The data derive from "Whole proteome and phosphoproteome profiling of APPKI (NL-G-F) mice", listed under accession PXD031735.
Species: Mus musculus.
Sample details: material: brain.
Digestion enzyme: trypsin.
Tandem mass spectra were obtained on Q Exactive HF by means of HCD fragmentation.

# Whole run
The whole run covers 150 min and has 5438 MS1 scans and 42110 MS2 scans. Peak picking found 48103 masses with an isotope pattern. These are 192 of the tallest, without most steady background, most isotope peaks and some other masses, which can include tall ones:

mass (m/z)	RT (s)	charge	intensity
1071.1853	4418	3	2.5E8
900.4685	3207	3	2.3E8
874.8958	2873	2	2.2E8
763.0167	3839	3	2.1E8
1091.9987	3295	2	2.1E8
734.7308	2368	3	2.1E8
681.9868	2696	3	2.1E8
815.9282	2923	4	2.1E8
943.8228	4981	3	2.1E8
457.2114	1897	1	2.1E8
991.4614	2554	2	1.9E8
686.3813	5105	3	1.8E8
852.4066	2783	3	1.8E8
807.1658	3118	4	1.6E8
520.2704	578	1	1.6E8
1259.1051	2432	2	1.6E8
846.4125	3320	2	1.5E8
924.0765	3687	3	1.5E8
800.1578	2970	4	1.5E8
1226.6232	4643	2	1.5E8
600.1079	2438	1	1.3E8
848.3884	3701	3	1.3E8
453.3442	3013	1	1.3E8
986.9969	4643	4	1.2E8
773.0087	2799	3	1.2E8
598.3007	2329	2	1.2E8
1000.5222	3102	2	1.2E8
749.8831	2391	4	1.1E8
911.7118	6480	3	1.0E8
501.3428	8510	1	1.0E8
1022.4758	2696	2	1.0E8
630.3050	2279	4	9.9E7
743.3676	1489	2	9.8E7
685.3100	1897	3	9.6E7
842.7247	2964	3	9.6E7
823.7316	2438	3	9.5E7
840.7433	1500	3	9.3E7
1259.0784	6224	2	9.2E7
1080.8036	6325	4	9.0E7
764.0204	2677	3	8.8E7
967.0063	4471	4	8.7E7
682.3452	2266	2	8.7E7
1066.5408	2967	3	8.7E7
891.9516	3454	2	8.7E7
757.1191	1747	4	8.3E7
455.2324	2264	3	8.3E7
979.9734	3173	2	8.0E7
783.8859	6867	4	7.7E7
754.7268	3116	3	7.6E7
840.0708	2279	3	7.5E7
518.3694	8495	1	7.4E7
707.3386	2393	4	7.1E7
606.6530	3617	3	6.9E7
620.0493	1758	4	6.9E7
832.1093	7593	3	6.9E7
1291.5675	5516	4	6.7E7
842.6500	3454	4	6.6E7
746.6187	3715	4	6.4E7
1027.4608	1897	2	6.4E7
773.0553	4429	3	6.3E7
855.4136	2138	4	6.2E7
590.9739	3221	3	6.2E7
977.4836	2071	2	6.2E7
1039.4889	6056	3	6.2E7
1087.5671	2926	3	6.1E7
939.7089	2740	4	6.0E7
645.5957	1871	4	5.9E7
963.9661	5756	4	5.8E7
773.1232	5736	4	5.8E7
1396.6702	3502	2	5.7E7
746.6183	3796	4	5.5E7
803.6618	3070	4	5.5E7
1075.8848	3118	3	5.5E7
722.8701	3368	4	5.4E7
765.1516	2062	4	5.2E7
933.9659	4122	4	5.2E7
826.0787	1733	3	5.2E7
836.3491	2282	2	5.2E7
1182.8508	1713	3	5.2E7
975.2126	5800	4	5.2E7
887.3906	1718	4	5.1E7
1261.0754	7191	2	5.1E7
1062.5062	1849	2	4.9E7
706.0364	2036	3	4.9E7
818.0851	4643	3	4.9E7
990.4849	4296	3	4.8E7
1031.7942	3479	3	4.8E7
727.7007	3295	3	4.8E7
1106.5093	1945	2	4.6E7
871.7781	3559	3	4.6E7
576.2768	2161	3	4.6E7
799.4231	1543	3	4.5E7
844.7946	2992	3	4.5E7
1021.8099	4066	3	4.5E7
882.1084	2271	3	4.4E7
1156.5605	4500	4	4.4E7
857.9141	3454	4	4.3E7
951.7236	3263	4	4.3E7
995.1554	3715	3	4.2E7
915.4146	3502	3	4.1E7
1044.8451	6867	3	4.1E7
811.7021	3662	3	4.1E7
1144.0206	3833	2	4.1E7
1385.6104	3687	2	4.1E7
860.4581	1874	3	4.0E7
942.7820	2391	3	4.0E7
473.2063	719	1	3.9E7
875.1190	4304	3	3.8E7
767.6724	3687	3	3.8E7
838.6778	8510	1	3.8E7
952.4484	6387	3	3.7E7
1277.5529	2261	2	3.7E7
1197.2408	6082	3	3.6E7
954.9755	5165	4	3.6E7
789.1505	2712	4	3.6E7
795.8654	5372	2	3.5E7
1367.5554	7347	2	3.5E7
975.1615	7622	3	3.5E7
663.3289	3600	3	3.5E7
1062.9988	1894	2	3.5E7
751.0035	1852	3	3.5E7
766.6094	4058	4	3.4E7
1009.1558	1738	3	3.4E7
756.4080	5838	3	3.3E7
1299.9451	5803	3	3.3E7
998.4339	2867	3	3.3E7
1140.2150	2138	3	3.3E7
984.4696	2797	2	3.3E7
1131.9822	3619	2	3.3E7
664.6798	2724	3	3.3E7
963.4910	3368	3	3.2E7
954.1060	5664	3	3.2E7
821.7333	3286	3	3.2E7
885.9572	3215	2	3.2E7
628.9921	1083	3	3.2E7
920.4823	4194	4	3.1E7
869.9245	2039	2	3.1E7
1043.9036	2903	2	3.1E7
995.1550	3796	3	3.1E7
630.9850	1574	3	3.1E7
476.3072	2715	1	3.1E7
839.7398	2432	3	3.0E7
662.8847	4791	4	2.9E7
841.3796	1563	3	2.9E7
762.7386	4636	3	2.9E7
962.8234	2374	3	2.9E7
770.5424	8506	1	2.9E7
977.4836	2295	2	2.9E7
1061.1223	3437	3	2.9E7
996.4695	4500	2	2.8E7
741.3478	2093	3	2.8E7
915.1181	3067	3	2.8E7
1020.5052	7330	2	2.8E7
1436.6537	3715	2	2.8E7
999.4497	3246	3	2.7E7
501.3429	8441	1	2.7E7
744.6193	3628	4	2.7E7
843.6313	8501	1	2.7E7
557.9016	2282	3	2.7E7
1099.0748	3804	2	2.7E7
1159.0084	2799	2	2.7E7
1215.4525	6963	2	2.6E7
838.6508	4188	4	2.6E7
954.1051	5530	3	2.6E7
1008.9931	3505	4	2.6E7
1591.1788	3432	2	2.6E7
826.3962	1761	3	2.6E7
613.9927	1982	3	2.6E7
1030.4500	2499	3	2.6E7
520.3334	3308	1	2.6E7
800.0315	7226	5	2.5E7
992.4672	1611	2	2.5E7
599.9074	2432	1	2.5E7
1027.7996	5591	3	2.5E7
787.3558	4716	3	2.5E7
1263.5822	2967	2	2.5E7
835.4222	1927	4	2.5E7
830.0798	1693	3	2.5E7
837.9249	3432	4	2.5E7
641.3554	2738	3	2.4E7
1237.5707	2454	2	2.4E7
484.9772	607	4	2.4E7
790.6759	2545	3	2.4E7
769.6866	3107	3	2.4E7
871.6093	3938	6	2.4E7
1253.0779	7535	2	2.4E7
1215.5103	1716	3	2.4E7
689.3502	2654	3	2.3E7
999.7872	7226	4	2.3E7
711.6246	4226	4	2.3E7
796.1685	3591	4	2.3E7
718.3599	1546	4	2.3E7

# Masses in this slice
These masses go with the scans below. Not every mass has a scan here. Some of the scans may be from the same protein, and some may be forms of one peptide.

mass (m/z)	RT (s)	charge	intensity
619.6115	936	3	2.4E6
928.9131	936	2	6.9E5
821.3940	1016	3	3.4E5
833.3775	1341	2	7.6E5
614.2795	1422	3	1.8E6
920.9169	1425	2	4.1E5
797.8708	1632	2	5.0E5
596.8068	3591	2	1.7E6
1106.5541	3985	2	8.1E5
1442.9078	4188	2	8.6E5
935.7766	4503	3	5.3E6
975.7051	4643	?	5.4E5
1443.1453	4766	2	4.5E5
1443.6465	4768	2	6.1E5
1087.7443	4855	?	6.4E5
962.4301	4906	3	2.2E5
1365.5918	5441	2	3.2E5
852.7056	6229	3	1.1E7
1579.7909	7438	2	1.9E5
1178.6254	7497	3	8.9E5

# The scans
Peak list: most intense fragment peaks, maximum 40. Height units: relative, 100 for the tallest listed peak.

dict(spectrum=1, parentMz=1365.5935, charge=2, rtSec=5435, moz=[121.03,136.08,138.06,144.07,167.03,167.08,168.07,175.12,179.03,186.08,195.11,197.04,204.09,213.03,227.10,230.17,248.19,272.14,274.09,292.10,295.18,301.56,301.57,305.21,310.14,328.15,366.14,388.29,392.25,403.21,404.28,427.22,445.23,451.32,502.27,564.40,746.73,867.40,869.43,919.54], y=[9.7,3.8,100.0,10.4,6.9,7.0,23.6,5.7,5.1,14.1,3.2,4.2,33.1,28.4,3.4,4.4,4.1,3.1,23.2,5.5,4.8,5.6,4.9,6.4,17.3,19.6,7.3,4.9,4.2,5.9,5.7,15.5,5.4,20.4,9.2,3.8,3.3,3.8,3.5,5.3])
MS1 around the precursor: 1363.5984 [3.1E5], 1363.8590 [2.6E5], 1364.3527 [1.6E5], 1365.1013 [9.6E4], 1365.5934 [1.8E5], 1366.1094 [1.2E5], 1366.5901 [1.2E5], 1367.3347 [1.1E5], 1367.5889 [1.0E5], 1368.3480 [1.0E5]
Annotated peaks: {"y1": 451.32, "y2": 564.40, "y5": 919.54, "b1": 392.25, "b5": 869.43, "imm. Y": 136.08, "whole tag": 305.21}
Call: [TMTpro]-SAYQDY[Phospho]DS[Phospho]DSDVPEELK[TMTpro] picked at isotope +1 (confidence 35%) / [TMTpro]-SAYQDY[Phospho]DSDS[Phospho]DVPEELK[TMTpro] picked at isotope +1 (confidence 30%) / [TMTpro]-SAYQDYDS[Phospho]DS[Phospho]DVPEELK[TMTpro] picked at isotope +1 (confidence 15%)
Protein: Syndetin (Vps50, Q8CI71), if the peptide is right

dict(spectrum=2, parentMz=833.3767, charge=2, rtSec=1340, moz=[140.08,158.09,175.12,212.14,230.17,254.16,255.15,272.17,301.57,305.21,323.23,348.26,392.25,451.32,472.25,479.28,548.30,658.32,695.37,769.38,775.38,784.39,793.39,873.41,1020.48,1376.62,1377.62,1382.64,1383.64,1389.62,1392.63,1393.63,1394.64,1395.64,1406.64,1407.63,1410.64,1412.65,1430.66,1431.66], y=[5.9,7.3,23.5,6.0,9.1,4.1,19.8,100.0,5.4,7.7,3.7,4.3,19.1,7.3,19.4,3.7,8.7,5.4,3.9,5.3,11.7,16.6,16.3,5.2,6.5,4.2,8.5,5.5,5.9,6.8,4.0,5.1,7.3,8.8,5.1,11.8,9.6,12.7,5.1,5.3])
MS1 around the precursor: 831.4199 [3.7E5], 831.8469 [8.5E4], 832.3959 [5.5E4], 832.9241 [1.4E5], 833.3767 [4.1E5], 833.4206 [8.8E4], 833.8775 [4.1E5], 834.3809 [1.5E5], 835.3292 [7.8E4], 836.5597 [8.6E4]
Annotated peaks: {"y1": 175.12, "y2": 272.17, "y4": 472.25, "y6": 658.32, "y8": 873.41, "y9": 1020.48, "b1": 392.25, "b2": 479.28, "y1-17": 158.09, "y2-18": 254.16, "y2-17": 255.15, "b3-98": 548.30, "b4-98": 695.37, "precursor-98(2+)": 784.39, "whole tag": 305.21}
Call: [TMTpro]-SSS[Phospho]FSQGEAEPR (confidence 90%) / [TMTpro]-SS[Phospho]SFSQGEAEPR (confidence 10%)
Protein: Striated muscle-specific serine/threonine-protein kinase (Speg, Q62407)

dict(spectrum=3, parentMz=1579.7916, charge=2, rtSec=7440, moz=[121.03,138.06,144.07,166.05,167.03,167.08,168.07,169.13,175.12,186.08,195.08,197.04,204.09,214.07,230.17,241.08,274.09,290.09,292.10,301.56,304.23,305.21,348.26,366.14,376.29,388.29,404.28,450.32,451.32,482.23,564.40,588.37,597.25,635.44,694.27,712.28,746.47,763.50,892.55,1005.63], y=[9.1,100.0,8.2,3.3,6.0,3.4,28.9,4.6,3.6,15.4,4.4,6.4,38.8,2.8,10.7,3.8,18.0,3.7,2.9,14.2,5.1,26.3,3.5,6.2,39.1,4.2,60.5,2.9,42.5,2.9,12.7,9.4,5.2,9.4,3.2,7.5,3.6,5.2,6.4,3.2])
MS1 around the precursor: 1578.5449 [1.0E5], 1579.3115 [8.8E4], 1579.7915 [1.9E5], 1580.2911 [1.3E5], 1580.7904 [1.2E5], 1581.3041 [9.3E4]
Annotated peaks: {"y1": 451.32, "y2": 564.40, "y3": 635.44, "y4": 763.50, "y5": 892.55, "y6": 1005.63, "b1": 404.28, "b3": 588.37, "y4-17": 746.47, "a1": 376.29, "whole tag": 305.21}
Call: [TMTpro]-VPSPVS[Phospho]SEDDLQEEEQLEQAIK[TMTpro] (confidence 55%) / [TMTpro]-VPSPVSS[Phospho]EDDLQEEEQLEQAIK[TMTpro] (confidence 30%)
Protein: Secretogranin-2 (Scg2, Q03517)

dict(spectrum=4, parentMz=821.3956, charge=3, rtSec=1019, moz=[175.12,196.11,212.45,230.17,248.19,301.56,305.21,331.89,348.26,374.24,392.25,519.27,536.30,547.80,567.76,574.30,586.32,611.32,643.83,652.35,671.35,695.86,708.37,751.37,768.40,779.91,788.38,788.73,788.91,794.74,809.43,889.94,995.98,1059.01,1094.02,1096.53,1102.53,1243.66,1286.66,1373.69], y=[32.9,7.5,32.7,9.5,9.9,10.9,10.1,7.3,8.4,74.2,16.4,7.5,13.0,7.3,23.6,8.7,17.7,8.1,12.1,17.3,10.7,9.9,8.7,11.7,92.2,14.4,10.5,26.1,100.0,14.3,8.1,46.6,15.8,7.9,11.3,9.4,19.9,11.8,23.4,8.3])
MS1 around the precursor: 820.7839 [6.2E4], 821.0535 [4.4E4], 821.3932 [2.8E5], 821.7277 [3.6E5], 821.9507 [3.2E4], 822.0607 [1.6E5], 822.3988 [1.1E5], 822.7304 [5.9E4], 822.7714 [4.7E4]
Annotated peaks: {"y1": 175.12, "y5": 574.30, "y6": 671.35, "y7": 768.40, "y12(2+)": 652.35, "y13(2+)": 695.86, "y15(2+)": 788.91, "y17(2+)": 889.94, "y19(2+)": 995.98, "y7-17": 751.37, "y12-17": 1286.66, "y12-17(2+)": 643.83, "y13-17": 1373.69, "y15-18(2+)": 779.91, "b3-98": 586.32, "b5-98": 788.38, "precursor-98(3+)": 788.73, "internal PGPQR": 536.30, "whole tag": 305.21}
Call: [TMTpro]-S[Phospho]PDSDSVSPGPQRPPPSSQR (confidence 90%)
Protein: Zinc finger RNA binding protein 2 (Zfr2, E9Q5M4)

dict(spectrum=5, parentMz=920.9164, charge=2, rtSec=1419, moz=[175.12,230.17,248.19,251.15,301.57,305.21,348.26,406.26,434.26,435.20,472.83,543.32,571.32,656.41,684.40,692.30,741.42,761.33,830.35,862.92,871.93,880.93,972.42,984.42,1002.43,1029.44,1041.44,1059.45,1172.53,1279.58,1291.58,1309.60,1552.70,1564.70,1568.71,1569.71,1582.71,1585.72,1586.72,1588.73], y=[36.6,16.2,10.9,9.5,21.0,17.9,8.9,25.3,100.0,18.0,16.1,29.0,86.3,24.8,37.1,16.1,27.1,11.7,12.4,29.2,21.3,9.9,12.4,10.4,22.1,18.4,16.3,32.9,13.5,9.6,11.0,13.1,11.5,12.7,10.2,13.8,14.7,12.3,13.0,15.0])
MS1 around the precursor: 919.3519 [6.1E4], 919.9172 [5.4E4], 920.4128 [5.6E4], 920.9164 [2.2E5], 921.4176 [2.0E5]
Annotated peaks: {"y1": 175.12, "y3": 435.20, "y5": 692.30, "b1": 434.26, "b2": 571.32, "b3": 684.40, "b4": 741.42, "y6-98": 761.33, "y9-98": 1002.43, "y10-98": 1059.45, "y11-98": 1172.53, "y12-98": 1309.60, "a1": 406.26, "a2": 543.32, "a3": 656.41, "precursor-98(2+)": 871.93, "internal HL": 251.15, "whole tag": 305.21}
Call: [TMTpro]-EHLGPGSS[Phospho]QEMER (confidence 95%) / [TMTpro]-EHLGPGS[Phospho]SQEMER (confidence 5%)
Protein: Secretogranin-2 (Scg2, Q03517)

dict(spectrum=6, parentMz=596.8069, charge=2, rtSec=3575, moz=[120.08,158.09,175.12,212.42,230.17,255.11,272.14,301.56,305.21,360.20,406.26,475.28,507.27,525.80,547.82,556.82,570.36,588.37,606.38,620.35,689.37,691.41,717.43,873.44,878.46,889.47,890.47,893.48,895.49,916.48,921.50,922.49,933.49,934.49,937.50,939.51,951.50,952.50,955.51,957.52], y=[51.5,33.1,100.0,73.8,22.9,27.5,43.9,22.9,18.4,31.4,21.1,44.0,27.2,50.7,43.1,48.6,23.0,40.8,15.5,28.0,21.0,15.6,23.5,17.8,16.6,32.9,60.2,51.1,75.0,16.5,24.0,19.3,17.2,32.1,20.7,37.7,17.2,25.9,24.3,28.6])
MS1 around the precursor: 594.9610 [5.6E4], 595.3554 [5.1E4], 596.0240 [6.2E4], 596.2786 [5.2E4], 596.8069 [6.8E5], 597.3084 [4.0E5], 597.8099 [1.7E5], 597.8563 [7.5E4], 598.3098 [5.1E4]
Annotated peaks: {"y1": 175.12, "y3": 360.20, "y4": 507.27, "y5": 620.35, "b1": 406.26, "y1-17": 158.09, "y2-17": 272.14, "y6-98": 689.37, "b2-98": 475.28, "b3-98": 588.37, "precursor-98(2+)": 547.82, "imm. F": 120.08, "whole tag": 305.21}
Call: [TMTpro]-TS[Phospho]LFANR (confidence 99%)
Protein: Arf-GAP with GTPase, ANK repeat and PH domain-containing protein 2 (Agap2, Q3UHD9)

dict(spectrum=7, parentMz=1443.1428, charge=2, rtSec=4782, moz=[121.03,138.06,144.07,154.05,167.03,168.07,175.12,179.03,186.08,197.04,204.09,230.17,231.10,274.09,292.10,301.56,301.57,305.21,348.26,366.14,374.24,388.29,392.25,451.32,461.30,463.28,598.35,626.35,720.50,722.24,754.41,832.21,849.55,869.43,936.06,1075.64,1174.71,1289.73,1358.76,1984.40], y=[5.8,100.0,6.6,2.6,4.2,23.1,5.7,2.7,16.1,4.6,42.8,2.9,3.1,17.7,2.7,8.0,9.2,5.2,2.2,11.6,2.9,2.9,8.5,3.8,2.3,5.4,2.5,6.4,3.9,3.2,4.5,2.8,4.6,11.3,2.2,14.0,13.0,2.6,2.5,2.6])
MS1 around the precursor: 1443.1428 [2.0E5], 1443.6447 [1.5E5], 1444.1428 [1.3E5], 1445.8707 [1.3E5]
Annotated peaks: {"y1": 175.12, "y3": 720.50, "y4": 849.55, "y6": 1075.64, "y7": 1174.71, "y8": 1289.73, "b1": 392.25, "b2": 463.28, "b3": 626.35, "b4": 754.41, "b5": 869.43, "y9-98": 1358.76, "a3": 598.35, "whole tag": 305.21}
Call: [TMTpro]-SAYQDY[Phospho]DSDS[Phospho]DVPEELK[TMTpro]R (confidence 40%) / [TMTpro]-SAYQDYDS[Phospho]DS[Phospho]DVPEELK[TMTpro]R (confidence 30%) / [TMTpro]-SAYQDY[Phospho]DS[Phospho]DSDVPEELK[TMTpro]R (confidence 25%)
Protein: Syndetin (Vps50, Q8CI71)

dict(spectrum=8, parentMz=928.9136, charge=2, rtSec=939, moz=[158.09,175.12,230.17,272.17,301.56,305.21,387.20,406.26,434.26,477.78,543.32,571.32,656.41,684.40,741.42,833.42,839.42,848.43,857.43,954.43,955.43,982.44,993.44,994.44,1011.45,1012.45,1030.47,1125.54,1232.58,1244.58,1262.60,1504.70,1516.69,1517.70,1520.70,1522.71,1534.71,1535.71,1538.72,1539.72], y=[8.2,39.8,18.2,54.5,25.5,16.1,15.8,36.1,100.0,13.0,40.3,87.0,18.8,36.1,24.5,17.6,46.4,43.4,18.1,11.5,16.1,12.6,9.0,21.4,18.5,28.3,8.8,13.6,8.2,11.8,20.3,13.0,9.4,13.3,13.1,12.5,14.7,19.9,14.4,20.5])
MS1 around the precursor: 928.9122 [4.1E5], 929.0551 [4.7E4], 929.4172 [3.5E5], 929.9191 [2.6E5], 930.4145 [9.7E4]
Against scan 5, this peptide measures about 15.99 Da heavier. The peaks in common include scan 5's b1, b2, b3, b4 and y1.
Annotated peaks: {"y1": 175.12, "b1": 434.26, "b2": 571.32, "b3": 684.40, "b4": 741.42, "y1-17": 158.09, "y3-64": 387.20, "a1": 406.26, "a2": 543.32, "a3": 656.41, "whole tag": 305.21}
Call: [TMTpro]-EHLGPGSS[Phospho]QEM[Oxidation]ER (confidence 50%) / [TMTpro]-EHLGPGS[Phospho]SQEM[Oxidation]ER (confidence 40%)
Protein: Secretogranin-2 (Scg2, Q03517)

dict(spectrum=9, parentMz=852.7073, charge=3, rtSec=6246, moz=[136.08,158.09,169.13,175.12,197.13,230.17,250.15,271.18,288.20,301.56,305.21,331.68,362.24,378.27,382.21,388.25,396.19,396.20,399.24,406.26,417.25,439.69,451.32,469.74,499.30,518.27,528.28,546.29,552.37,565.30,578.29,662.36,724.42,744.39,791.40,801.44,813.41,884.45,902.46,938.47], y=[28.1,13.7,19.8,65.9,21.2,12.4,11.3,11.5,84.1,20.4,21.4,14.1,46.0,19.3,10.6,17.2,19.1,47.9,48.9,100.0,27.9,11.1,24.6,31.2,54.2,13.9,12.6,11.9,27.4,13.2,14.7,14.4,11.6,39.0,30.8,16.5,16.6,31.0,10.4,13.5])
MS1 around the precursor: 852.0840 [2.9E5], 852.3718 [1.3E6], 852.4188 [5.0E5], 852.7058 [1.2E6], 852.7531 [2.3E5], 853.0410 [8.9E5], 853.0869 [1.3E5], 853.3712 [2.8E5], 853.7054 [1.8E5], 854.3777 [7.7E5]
Annotated peaks: -
Call: none found

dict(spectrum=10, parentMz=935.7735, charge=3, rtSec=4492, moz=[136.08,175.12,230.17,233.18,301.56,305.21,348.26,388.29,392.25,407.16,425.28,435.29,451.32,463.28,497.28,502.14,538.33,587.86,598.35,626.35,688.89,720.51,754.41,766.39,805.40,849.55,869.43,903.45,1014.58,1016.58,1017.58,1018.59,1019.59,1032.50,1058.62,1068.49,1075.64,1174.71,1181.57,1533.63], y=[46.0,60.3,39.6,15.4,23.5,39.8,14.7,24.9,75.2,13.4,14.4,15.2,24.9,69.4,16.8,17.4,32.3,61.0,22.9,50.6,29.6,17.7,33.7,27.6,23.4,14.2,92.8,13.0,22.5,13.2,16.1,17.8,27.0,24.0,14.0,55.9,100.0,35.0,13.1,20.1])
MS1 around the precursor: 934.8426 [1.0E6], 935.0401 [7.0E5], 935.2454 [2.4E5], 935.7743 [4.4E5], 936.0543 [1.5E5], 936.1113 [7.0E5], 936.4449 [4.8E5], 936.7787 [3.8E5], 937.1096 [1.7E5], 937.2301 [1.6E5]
Annotated peaks: {"y1": 175.12, "y3": 720.51, "y4": 849.55, "y4(2+)": 425.28, "y6": 1075.64, "y6(2+)": 538.33, "y7": 1174.71, "y7(2+)": 587.86, "y9(2+)": 688.89, "b1": 392.25, "b2": 463.28, "b3": 626.35, "b4": 754.41, "b5": 869.43, "b6": 1032.50, "y6-17": 1058.62, "b11-98": 1533.63, "a2": 435.29, "a3": 598.35, "internal YQD": 407.16, "imm. Y": 136.08, "whole tag": 305.21}
Call: [TMTpro]-SAYQDYDS[Phospho]DSDVPEELK[TMTpro]R (confidence 95%)
Protein: Syndetin (Vps50, Q8CI71)

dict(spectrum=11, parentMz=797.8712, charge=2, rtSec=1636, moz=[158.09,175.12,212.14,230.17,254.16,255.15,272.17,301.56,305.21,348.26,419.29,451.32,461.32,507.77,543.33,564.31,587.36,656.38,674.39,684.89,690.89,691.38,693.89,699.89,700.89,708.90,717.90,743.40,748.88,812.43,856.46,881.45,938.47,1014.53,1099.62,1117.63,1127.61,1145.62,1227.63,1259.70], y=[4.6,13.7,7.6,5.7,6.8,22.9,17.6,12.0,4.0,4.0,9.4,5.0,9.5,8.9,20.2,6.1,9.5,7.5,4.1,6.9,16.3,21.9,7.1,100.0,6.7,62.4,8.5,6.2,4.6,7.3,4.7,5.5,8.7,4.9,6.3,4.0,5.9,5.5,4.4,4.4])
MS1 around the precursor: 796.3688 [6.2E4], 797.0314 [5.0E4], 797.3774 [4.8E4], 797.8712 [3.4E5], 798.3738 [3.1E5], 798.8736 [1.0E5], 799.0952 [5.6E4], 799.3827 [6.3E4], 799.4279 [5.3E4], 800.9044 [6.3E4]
Annotated peaks: {"y1": 175.12, "y2": 272.17, "y5": 543.33, "y7": 743.40, "b1": 461.32, "y1-17": 158.09, "y2-18": 254.16, "y2-17": 255.15, "y8-98": 812.43, "b3-98": 587.36, "precursor-98(2+)": 748.88, "whole tag": 305.21}
Call: [TMTpro]-RGS[Phospho]S[Phospho]AESALPR (confidence 98%)
Protein: Striated muscle-specific serine/threonine-protein kinase (Speg, Q62407)

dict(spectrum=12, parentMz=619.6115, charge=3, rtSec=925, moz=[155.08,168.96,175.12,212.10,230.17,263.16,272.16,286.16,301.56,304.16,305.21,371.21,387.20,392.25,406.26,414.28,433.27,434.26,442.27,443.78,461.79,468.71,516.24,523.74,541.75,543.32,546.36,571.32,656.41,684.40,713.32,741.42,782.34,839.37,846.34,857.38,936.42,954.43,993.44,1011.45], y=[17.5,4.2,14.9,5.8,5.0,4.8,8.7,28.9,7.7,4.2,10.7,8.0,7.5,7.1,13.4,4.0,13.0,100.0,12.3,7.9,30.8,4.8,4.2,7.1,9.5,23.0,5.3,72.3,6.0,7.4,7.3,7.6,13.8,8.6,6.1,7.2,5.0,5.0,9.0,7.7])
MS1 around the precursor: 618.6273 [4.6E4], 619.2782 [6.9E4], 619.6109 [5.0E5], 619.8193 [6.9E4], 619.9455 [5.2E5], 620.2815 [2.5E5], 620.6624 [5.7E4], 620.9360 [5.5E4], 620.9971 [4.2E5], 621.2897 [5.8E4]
Relative to scan 5, this peptide measures about 15.99 Da heavier. The peaks in common include scan 5's b1, b2, b3, b4 and y1.
Annotated peaks: {"y1": 175.12, "y2": 304.16, "b1": 434.26, "b2": 571.32, "b2(2+)": 286.16, "b3": 684.40, "b4": 741.42, "b4(2+)": 371.21, "y3-64": 387.20, "y4-64": 516.24, "a1": 406.26, "a2": 543.32, "a3": 656.41, "internal GP": 155.08, "internal GPG": 212.10, "whole tag": 305.21}
Call: [TMTpro]-EHLGPGSS[Phospho]QEM[Oxidation]ER (confidence 50%) / [TMTpro]-EHLGPGS[Phospho]SQEM[Oxidation]ER (confidence 45%)
Protein: Secretogranin-2 (Scg2, Q03517)

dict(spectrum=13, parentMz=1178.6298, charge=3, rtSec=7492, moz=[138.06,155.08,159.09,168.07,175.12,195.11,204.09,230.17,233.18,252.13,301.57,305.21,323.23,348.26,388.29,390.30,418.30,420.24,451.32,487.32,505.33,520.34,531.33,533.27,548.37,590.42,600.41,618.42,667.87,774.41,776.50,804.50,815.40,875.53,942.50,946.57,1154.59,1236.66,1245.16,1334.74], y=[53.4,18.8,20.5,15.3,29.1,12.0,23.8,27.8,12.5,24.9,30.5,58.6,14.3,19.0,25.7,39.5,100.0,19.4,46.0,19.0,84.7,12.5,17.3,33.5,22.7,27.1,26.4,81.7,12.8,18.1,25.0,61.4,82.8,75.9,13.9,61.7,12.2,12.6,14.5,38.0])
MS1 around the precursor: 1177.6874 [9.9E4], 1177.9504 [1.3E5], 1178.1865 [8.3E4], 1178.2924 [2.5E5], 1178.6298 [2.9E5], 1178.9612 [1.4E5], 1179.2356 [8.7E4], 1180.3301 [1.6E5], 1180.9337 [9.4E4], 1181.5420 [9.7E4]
Annotated peaks: {"y1": 175.12, "y5": 533.27, "y9": 815.40, "y11": 1334.74, "y11(2+)": 667.87, "b1": 418.30, "b2": 505.33, "b3": 618.42, "b4": 804.50, "b5": 875.53, "b6": 946.57, "b2-18": 487.32, "b3-18": 600.41, "a1": 390.30, "a3": 590.42, "a4": 776.50, "internal PG": 155.08, "internal PP": 195.11, "internal PPG": 252.13, "internal SK[TMTpro]": 520.34, "imm. W": 159.09, "whole tag": 305.21}
Call: [TMTpro]-LSLWAAPPGPPLSGGLS[Phospho]PDSK[TMTpro]PGGAPSSSR picked at isotope +2 (confidence 65%) / [TMTpro]-LSLWAAPPGPPLS[Phospho]GGLSPDSK[TMTpro]PGGAPSSSR picked at isotope +2 (confidence 25%)
Protein: Arf-GAP with GTPase, ANK repeat and PH domain-containing protein 2 (Agap2, Q3UHD9)

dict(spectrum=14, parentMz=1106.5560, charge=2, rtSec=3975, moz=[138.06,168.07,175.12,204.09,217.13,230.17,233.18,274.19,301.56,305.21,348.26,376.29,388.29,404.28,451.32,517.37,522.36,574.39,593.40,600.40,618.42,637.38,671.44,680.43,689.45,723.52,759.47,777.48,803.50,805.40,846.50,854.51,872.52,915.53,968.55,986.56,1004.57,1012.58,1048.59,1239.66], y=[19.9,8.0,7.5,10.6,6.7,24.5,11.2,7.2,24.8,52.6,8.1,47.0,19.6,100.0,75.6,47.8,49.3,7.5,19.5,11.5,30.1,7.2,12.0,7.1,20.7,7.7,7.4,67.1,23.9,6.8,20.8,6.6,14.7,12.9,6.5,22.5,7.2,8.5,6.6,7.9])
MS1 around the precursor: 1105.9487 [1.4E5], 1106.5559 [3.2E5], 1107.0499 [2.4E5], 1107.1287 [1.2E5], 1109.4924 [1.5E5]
Annotated peaks: {"y1": 451.32, "y2": 522.36, "y3": 593.40, "y4": 680.43, "y5": 777.48, "b1": 404.28, "b2": 517.37, "b3": 618.42, "b4": 689.45, "b5": 803.50, "b7": 1004.57, "y5-18": 759.47, "y6-98": 846.50, "b3-18": 600.40, "b4-18": 671.44, "b6-18": 872.52, "b7-18": 986.56, "a1": 376.29, "whole tag": 305.21}
Call: [TMTpro]-VLTANSNPS[Phospho]S[Phospho]PSAAK[TMTpro] (confidence 85%) / [TMTpro]-VLTANS[Phospho]NPSS[Phospho]PSAAK[TMTpro] (confidence 10%)
Protein: MRG/MORF4L-binding protein (Mrgbp, Q9DAT2)

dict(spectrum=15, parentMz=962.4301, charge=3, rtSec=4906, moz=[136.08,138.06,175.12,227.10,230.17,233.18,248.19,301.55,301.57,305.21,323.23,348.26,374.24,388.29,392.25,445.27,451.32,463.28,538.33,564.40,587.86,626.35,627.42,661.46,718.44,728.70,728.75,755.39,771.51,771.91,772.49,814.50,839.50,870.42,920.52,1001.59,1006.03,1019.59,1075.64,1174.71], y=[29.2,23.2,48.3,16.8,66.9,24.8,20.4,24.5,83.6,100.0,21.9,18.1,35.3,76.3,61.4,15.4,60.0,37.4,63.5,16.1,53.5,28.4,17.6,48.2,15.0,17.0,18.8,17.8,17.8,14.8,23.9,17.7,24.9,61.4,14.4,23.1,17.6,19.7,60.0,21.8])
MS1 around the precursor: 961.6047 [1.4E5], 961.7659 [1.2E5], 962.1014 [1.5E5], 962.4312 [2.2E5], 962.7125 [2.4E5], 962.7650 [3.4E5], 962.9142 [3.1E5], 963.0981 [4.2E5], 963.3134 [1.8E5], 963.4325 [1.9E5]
Annotated peaks: {"y1": 175.12, "y6": 1075.64, "y6(2+)": 538.33, "y7": 1174.71, "y7(2+)": 587.86, "b1": 392.25, "b2": 463.28, "b3": 626.35, "b2-18": 445.27, "imm. Y": 136.08, "whole tag": 305.21}
Call: [TMTpro]-SAYQDY[Phospho]DS[Phospho]DSDVPEELK[TMTpro]R (confidence 40%) / [TMTpro]-SAYQDYDS[Phospho]DS[Phospho]DVPEELK[TMTpro]R (confidence 25%) / [TMTpro]-SAYQDY[Phospho]DSDS[Phospho]DVPEELK[TMTpro]R (confidence 20%)
Protein: Syndetin (Vps50, Q8CI71)

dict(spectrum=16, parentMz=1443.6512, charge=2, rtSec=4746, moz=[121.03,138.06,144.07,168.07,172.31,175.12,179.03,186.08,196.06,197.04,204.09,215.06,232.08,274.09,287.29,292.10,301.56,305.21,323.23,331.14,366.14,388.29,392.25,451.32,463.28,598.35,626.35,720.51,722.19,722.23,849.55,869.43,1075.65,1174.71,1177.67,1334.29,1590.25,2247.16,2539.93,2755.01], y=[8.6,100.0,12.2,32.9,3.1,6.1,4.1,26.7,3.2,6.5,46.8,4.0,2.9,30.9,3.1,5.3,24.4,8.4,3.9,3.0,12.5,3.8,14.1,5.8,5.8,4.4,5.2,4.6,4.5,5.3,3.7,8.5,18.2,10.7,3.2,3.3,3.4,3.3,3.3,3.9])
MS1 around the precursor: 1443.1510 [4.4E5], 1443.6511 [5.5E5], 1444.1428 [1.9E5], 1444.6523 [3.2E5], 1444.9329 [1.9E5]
Annotated peaks: {"y1": 175.12, "y3": 720.51, "y4": 849.55, "y6": 1075.65, "y7": 1174.71, "b1": 392.25, "b2": 463.28, "b3": 626.35, "b5": 869.43, "a3": 598.35, "whole tag": 305.21}
Call: [TMTpro]-SAYQDY[Phospho]DS[Phospho]DSDVPEELK[TMTpro]R picked at isotope +1 (confidence 50%) / [TMTpro]-SAYQDY[Phospho]DSDS[Phospho]DVPEELK[TMTpro]R picked at isotope +1 (confidence 25%) / [TMTpro]-SAYQDYDS[Phospho]DS[Phospho]DVPEELK[TMTpro]R picked at isotope +1 (confidence 20%)
Protein: Syndetin (Vps50, Q8CI71)

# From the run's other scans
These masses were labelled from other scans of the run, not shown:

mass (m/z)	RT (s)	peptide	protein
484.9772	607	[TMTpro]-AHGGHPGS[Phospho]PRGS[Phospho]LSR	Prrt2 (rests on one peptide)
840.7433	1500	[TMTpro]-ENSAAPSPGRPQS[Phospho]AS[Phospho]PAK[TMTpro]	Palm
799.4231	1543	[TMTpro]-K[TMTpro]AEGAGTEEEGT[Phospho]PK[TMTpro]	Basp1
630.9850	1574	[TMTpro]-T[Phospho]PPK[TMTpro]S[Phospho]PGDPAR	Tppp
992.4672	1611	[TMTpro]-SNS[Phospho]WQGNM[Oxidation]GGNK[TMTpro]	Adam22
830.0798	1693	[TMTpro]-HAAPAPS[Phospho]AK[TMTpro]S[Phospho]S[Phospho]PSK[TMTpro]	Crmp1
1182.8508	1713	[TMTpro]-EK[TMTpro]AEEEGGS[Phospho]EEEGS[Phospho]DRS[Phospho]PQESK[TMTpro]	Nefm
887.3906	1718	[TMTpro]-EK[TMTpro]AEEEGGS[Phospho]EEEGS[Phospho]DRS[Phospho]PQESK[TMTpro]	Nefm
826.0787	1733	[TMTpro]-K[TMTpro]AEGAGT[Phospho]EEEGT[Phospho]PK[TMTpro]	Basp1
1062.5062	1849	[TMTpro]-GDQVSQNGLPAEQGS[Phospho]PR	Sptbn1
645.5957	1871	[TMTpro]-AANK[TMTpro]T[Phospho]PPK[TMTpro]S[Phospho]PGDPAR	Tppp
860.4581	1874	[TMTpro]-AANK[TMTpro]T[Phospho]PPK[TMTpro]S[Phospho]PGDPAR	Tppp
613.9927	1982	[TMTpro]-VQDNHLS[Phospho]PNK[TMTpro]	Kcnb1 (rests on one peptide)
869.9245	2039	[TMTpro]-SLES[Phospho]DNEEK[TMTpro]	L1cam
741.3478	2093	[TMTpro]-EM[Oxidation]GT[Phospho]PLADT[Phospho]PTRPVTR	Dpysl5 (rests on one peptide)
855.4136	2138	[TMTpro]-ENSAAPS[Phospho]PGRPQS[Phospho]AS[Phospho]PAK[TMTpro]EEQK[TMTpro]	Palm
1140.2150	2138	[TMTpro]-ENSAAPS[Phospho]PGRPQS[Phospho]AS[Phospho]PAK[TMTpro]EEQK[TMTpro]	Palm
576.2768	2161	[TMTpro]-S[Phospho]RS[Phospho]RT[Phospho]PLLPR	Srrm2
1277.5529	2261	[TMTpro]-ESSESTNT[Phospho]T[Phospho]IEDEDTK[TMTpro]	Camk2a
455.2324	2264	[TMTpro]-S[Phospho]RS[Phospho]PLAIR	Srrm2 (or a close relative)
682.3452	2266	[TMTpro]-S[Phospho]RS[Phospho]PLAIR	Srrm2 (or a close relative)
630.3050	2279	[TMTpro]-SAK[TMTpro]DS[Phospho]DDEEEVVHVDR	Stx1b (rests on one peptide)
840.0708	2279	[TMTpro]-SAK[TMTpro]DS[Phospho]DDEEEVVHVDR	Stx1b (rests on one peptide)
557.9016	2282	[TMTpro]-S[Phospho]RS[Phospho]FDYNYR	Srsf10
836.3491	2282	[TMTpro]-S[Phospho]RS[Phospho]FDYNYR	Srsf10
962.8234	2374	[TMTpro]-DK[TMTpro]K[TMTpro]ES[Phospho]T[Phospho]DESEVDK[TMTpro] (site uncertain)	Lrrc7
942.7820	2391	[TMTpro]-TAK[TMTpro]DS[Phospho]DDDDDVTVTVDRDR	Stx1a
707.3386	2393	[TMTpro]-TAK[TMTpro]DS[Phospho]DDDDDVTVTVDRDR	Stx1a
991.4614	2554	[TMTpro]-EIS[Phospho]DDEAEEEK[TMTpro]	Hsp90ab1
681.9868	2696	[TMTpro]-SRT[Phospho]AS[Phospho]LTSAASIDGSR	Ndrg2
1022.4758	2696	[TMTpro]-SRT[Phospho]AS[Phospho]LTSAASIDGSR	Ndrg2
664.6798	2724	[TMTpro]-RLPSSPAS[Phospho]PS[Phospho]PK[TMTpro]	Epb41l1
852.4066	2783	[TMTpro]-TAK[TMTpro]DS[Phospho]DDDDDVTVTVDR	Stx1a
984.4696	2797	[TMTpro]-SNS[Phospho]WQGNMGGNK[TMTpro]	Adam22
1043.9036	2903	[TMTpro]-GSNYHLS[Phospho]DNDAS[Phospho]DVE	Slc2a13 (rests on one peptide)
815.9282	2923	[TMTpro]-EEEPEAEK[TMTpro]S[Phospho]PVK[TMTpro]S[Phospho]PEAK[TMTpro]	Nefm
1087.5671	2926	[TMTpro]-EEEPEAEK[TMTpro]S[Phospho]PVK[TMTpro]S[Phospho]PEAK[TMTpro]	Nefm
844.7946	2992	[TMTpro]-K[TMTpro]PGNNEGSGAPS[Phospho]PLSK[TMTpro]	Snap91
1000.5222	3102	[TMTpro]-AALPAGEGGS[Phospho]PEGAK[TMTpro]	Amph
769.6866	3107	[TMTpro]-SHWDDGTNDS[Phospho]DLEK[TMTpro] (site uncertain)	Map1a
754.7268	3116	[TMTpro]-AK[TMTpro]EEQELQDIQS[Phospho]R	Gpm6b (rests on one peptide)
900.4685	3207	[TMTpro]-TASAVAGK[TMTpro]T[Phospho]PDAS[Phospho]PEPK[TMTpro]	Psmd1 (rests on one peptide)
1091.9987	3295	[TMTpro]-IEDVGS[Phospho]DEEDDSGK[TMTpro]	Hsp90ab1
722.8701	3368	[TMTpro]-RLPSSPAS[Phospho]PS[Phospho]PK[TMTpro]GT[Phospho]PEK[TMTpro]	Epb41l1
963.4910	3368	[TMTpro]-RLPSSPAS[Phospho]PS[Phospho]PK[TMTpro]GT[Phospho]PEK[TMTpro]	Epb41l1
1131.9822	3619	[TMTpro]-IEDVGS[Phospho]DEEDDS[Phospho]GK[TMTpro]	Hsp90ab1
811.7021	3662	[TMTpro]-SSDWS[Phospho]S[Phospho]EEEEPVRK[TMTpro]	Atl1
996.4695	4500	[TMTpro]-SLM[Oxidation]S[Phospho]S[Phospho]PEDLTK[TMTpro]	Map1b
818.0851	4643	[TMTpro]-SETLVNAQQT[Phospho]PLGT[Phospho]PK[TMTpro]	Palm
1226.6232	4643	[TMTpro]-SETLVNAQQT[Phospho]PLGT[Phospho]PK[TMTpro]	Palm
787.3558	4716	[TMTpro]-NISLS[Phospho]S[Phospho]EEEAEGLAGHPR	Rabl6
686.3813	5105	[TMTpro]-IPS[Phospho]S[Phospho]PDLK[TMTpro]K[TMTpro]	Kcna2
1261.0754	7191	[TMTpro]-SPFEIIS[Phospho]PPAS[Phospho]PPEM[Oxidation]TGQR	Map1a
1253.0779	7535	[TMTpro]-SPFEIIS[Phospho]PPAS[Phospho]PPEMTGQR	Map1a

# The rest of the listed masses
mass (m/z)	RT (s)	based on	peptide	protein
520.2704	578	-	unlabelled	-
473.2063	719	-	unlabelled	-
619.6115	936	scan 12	[TMTpro]-EHLGPGSS[Phospho]QEM[Oxidation]ER (site uncertain)	Scg2
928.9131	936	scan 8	[TMTpro]-EHLGPGSS[Phospho]QEM[Oxidation]ER (site uncertain)	Scg2
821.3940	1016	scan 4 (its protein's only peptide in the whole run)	[TMTpro]-S[Phospho]PDSDSVSPGPQRPPPSSQR	Zfr2 (rests on one peptide)
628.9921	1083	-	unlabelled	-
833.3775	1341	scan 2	[TMTpro]-SSS[Phospho]FSQGEAEPR (site uncertain)	Speg
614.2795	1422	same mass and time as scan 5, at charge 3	[TMTpro]-EHLGPGSS[Phospho]QEMER (site uncertain)	Scg2
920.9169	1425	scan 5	[TMTpro]-EHLGPGSS[Phospho]QEMER (site uncertain)	Scg2
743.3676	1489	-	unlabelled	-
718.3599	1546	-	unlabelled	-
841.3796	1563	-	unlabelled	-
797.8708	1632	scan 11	[TMTpro]-RGS[Phospho]S[Phospho]AESALPR	Speg
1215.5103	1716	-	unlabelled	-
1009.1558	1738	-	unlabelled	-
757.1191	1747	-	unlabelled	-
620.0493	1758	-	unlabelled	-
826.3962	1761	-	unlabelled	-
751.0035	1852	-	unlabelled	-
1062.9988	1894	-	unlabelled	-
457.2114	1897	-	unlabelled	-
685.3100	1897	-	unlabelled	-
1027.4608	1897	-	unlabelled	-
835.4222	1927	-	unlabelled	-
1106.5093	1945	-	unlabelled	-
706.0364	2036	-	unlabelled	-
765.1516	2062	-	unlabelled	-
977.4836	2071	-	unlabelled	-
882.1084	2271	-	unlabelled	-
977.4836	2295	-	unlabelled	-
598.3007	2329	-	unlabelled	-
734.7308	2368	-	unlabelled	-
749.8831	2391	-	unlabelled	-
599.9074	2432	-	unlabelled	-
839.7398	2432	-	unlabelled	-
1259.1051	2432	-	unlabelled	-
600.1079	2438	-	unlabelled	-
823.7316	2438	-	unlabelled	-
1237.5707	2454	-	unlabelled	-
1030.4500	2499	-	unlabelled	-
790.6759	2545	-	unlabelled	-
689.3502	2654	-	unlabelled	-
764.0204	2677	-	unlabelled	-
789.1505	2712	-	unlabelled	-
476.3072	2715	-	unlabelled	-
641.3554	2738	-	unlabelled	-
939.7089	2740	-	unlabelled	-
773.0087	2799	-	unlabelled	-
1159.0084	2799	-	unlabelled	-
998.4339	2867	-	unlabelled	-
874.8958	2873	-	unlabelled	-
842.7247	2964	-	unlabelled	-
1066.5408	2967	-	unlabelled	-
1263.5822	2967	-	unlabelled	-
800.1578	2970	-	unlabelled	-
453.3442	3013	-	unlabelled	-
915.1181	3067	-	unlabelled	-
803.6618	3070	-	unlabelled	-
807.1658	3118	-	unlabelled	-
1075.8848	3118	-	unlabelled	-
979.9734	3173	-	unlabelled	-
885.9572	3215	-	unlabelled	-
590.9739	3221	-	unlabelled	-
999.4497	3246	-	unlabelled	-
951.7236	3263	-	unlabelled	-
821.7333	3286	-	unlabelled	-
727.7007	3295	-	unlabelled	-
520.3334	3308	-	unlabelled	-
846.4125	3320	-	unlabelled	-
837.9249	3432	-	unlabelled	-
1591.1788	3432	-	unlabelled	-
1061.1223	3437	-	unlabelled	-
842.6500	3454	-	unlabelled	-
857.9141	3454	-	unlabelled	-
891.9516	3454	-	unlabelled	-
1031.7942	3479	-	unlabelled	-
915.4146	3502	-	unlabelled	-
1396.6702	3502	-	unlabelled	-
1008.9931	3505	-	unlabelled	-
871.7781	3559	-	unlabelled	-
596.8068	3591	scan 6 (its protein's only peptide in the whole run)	[TMTpro]-TS[Phospho]LFANR	Agap2 (rests on one peptide)
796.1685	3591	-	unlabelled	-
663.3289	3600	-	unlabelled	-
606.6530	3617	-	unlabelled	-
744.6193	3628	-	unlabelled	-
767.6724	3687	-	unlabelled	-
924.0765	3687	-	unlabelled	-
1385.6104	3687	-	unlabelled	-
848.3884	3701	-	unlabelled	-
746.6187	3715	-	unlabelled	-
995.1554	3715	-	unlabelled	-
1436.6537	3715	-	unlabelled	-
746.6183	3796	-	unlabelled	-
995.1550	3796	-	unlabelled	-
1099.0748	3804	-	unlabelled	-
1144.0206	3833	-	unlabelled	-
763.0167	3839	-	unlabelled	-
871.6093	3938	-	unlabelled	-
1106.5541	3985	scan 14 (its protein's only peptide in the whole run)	[TMTpro]-VLTANSNPS[Phospho]S[Phospho]PSAAK[TMTpro] (site uncertain)	Mrgbp (rests on one peptide)
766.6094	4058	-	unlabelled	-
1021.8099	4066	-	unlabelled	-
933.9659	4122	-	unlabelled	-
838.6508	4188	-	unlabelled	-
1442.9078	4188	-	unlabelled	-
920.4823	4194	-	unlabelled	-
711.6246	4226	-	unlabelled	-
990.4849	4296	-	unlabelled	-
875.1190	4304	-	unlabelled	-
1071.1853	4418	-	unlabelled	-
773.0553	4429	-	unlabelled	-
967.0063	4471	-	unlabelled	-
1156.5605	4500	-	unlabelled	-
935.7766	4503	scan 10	[TMTpro]-SAYQDYDS[Phospho]DSDVPEELK[TMTpro]R	Vps50
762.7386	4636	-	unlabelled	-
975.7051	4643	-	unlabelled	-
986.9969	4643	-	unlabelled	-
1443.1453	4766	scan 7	[TMTpro]-SAYQDY[Phospho]DSDS[Phospho]DVPEELK[TMTpro]R (site uncertain)	Vps50
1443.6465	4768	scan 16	[TMTpro]-SAYQDY[Phospho]DS[Phospho]DSDVPEELK[TMTpro]R picked at isotope +1 (site uncertain)	Vps50
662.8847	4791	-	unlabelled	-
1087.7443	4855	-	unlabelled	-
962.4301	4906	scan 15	[TMTpro]-SAYQDY[Phospho]DS[Phospho]DSDVPEELK[TMTpro]R (site uncertain)	Vps50
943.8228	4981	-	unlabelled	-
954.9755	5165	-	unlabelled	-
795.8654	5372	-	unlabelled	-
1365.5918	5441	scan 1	[TMTpro]-SAYQDY[Phospho]DS[Phospho]DSDVPEELK[TMTpro] picked at isotope +1 (only a guess)	Vps50, if the peptide is right
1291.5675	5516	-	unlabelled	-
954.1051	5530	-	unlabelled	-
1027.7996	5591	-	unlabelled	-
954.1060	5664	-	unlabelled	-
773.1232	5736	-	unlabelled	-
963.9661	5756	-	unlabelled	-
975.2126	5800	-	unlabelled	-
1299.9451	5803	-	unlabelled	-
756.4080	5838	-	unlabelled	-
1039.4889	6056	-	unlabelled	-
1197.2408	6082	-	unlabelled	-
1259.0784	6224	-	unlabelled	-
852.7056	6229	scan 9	unlabelled	-
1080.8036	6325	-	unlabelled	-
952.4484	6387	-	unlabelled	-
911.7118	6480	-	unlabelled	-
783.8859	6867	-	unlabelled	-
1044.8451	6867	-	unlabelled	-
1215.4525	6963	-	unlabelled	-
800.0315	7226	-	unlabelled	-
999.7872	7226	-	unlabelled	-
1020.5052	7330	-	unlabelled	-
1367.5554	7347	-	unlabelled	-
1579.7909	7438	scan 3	[TMTpro]-VPSPVS[Phospho]SEDDLQEEEQLEQAIK[TMTpro] (site uncertain)	Scg2
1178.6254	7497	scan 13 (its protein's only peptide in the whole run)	[TMTpro]-LSLWAAPPGPPLSGGLS[Phospho]PDSK[TMTpro]PGGAPSSSR picked at isotope +2 (site uncertain)	Agap2 (rests on one peptide)
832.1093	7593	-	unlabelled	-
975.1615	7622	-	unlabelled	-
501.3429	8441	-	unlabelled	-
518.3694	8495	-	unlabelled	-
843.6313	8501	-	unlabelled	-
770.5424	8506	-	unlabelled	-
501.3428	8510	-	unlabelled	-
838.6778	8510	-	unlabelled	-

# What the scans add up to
- Scans 2 and 11: 2 peptides of Striated muscle-specific serine/threonine-protein kinase (Speg, Q62407). These scans cover residues 2017-2027 and 2133-2144 of its 3262 residues.
- Scans 3, 5, 8 and 12: 2 peptides of Secretogranin-2 (Scg2, Q03517). These scans cover residues 527-561 of its 617 residues.
- Scans 6 and 13: 2 peptides of Arf-GAP with GTPase, ANK repeat and PH domain-containing protein 2 (Agap2, Q3UHD9). These scans cover residues 112-141 and 641-647 of its 1186 residues.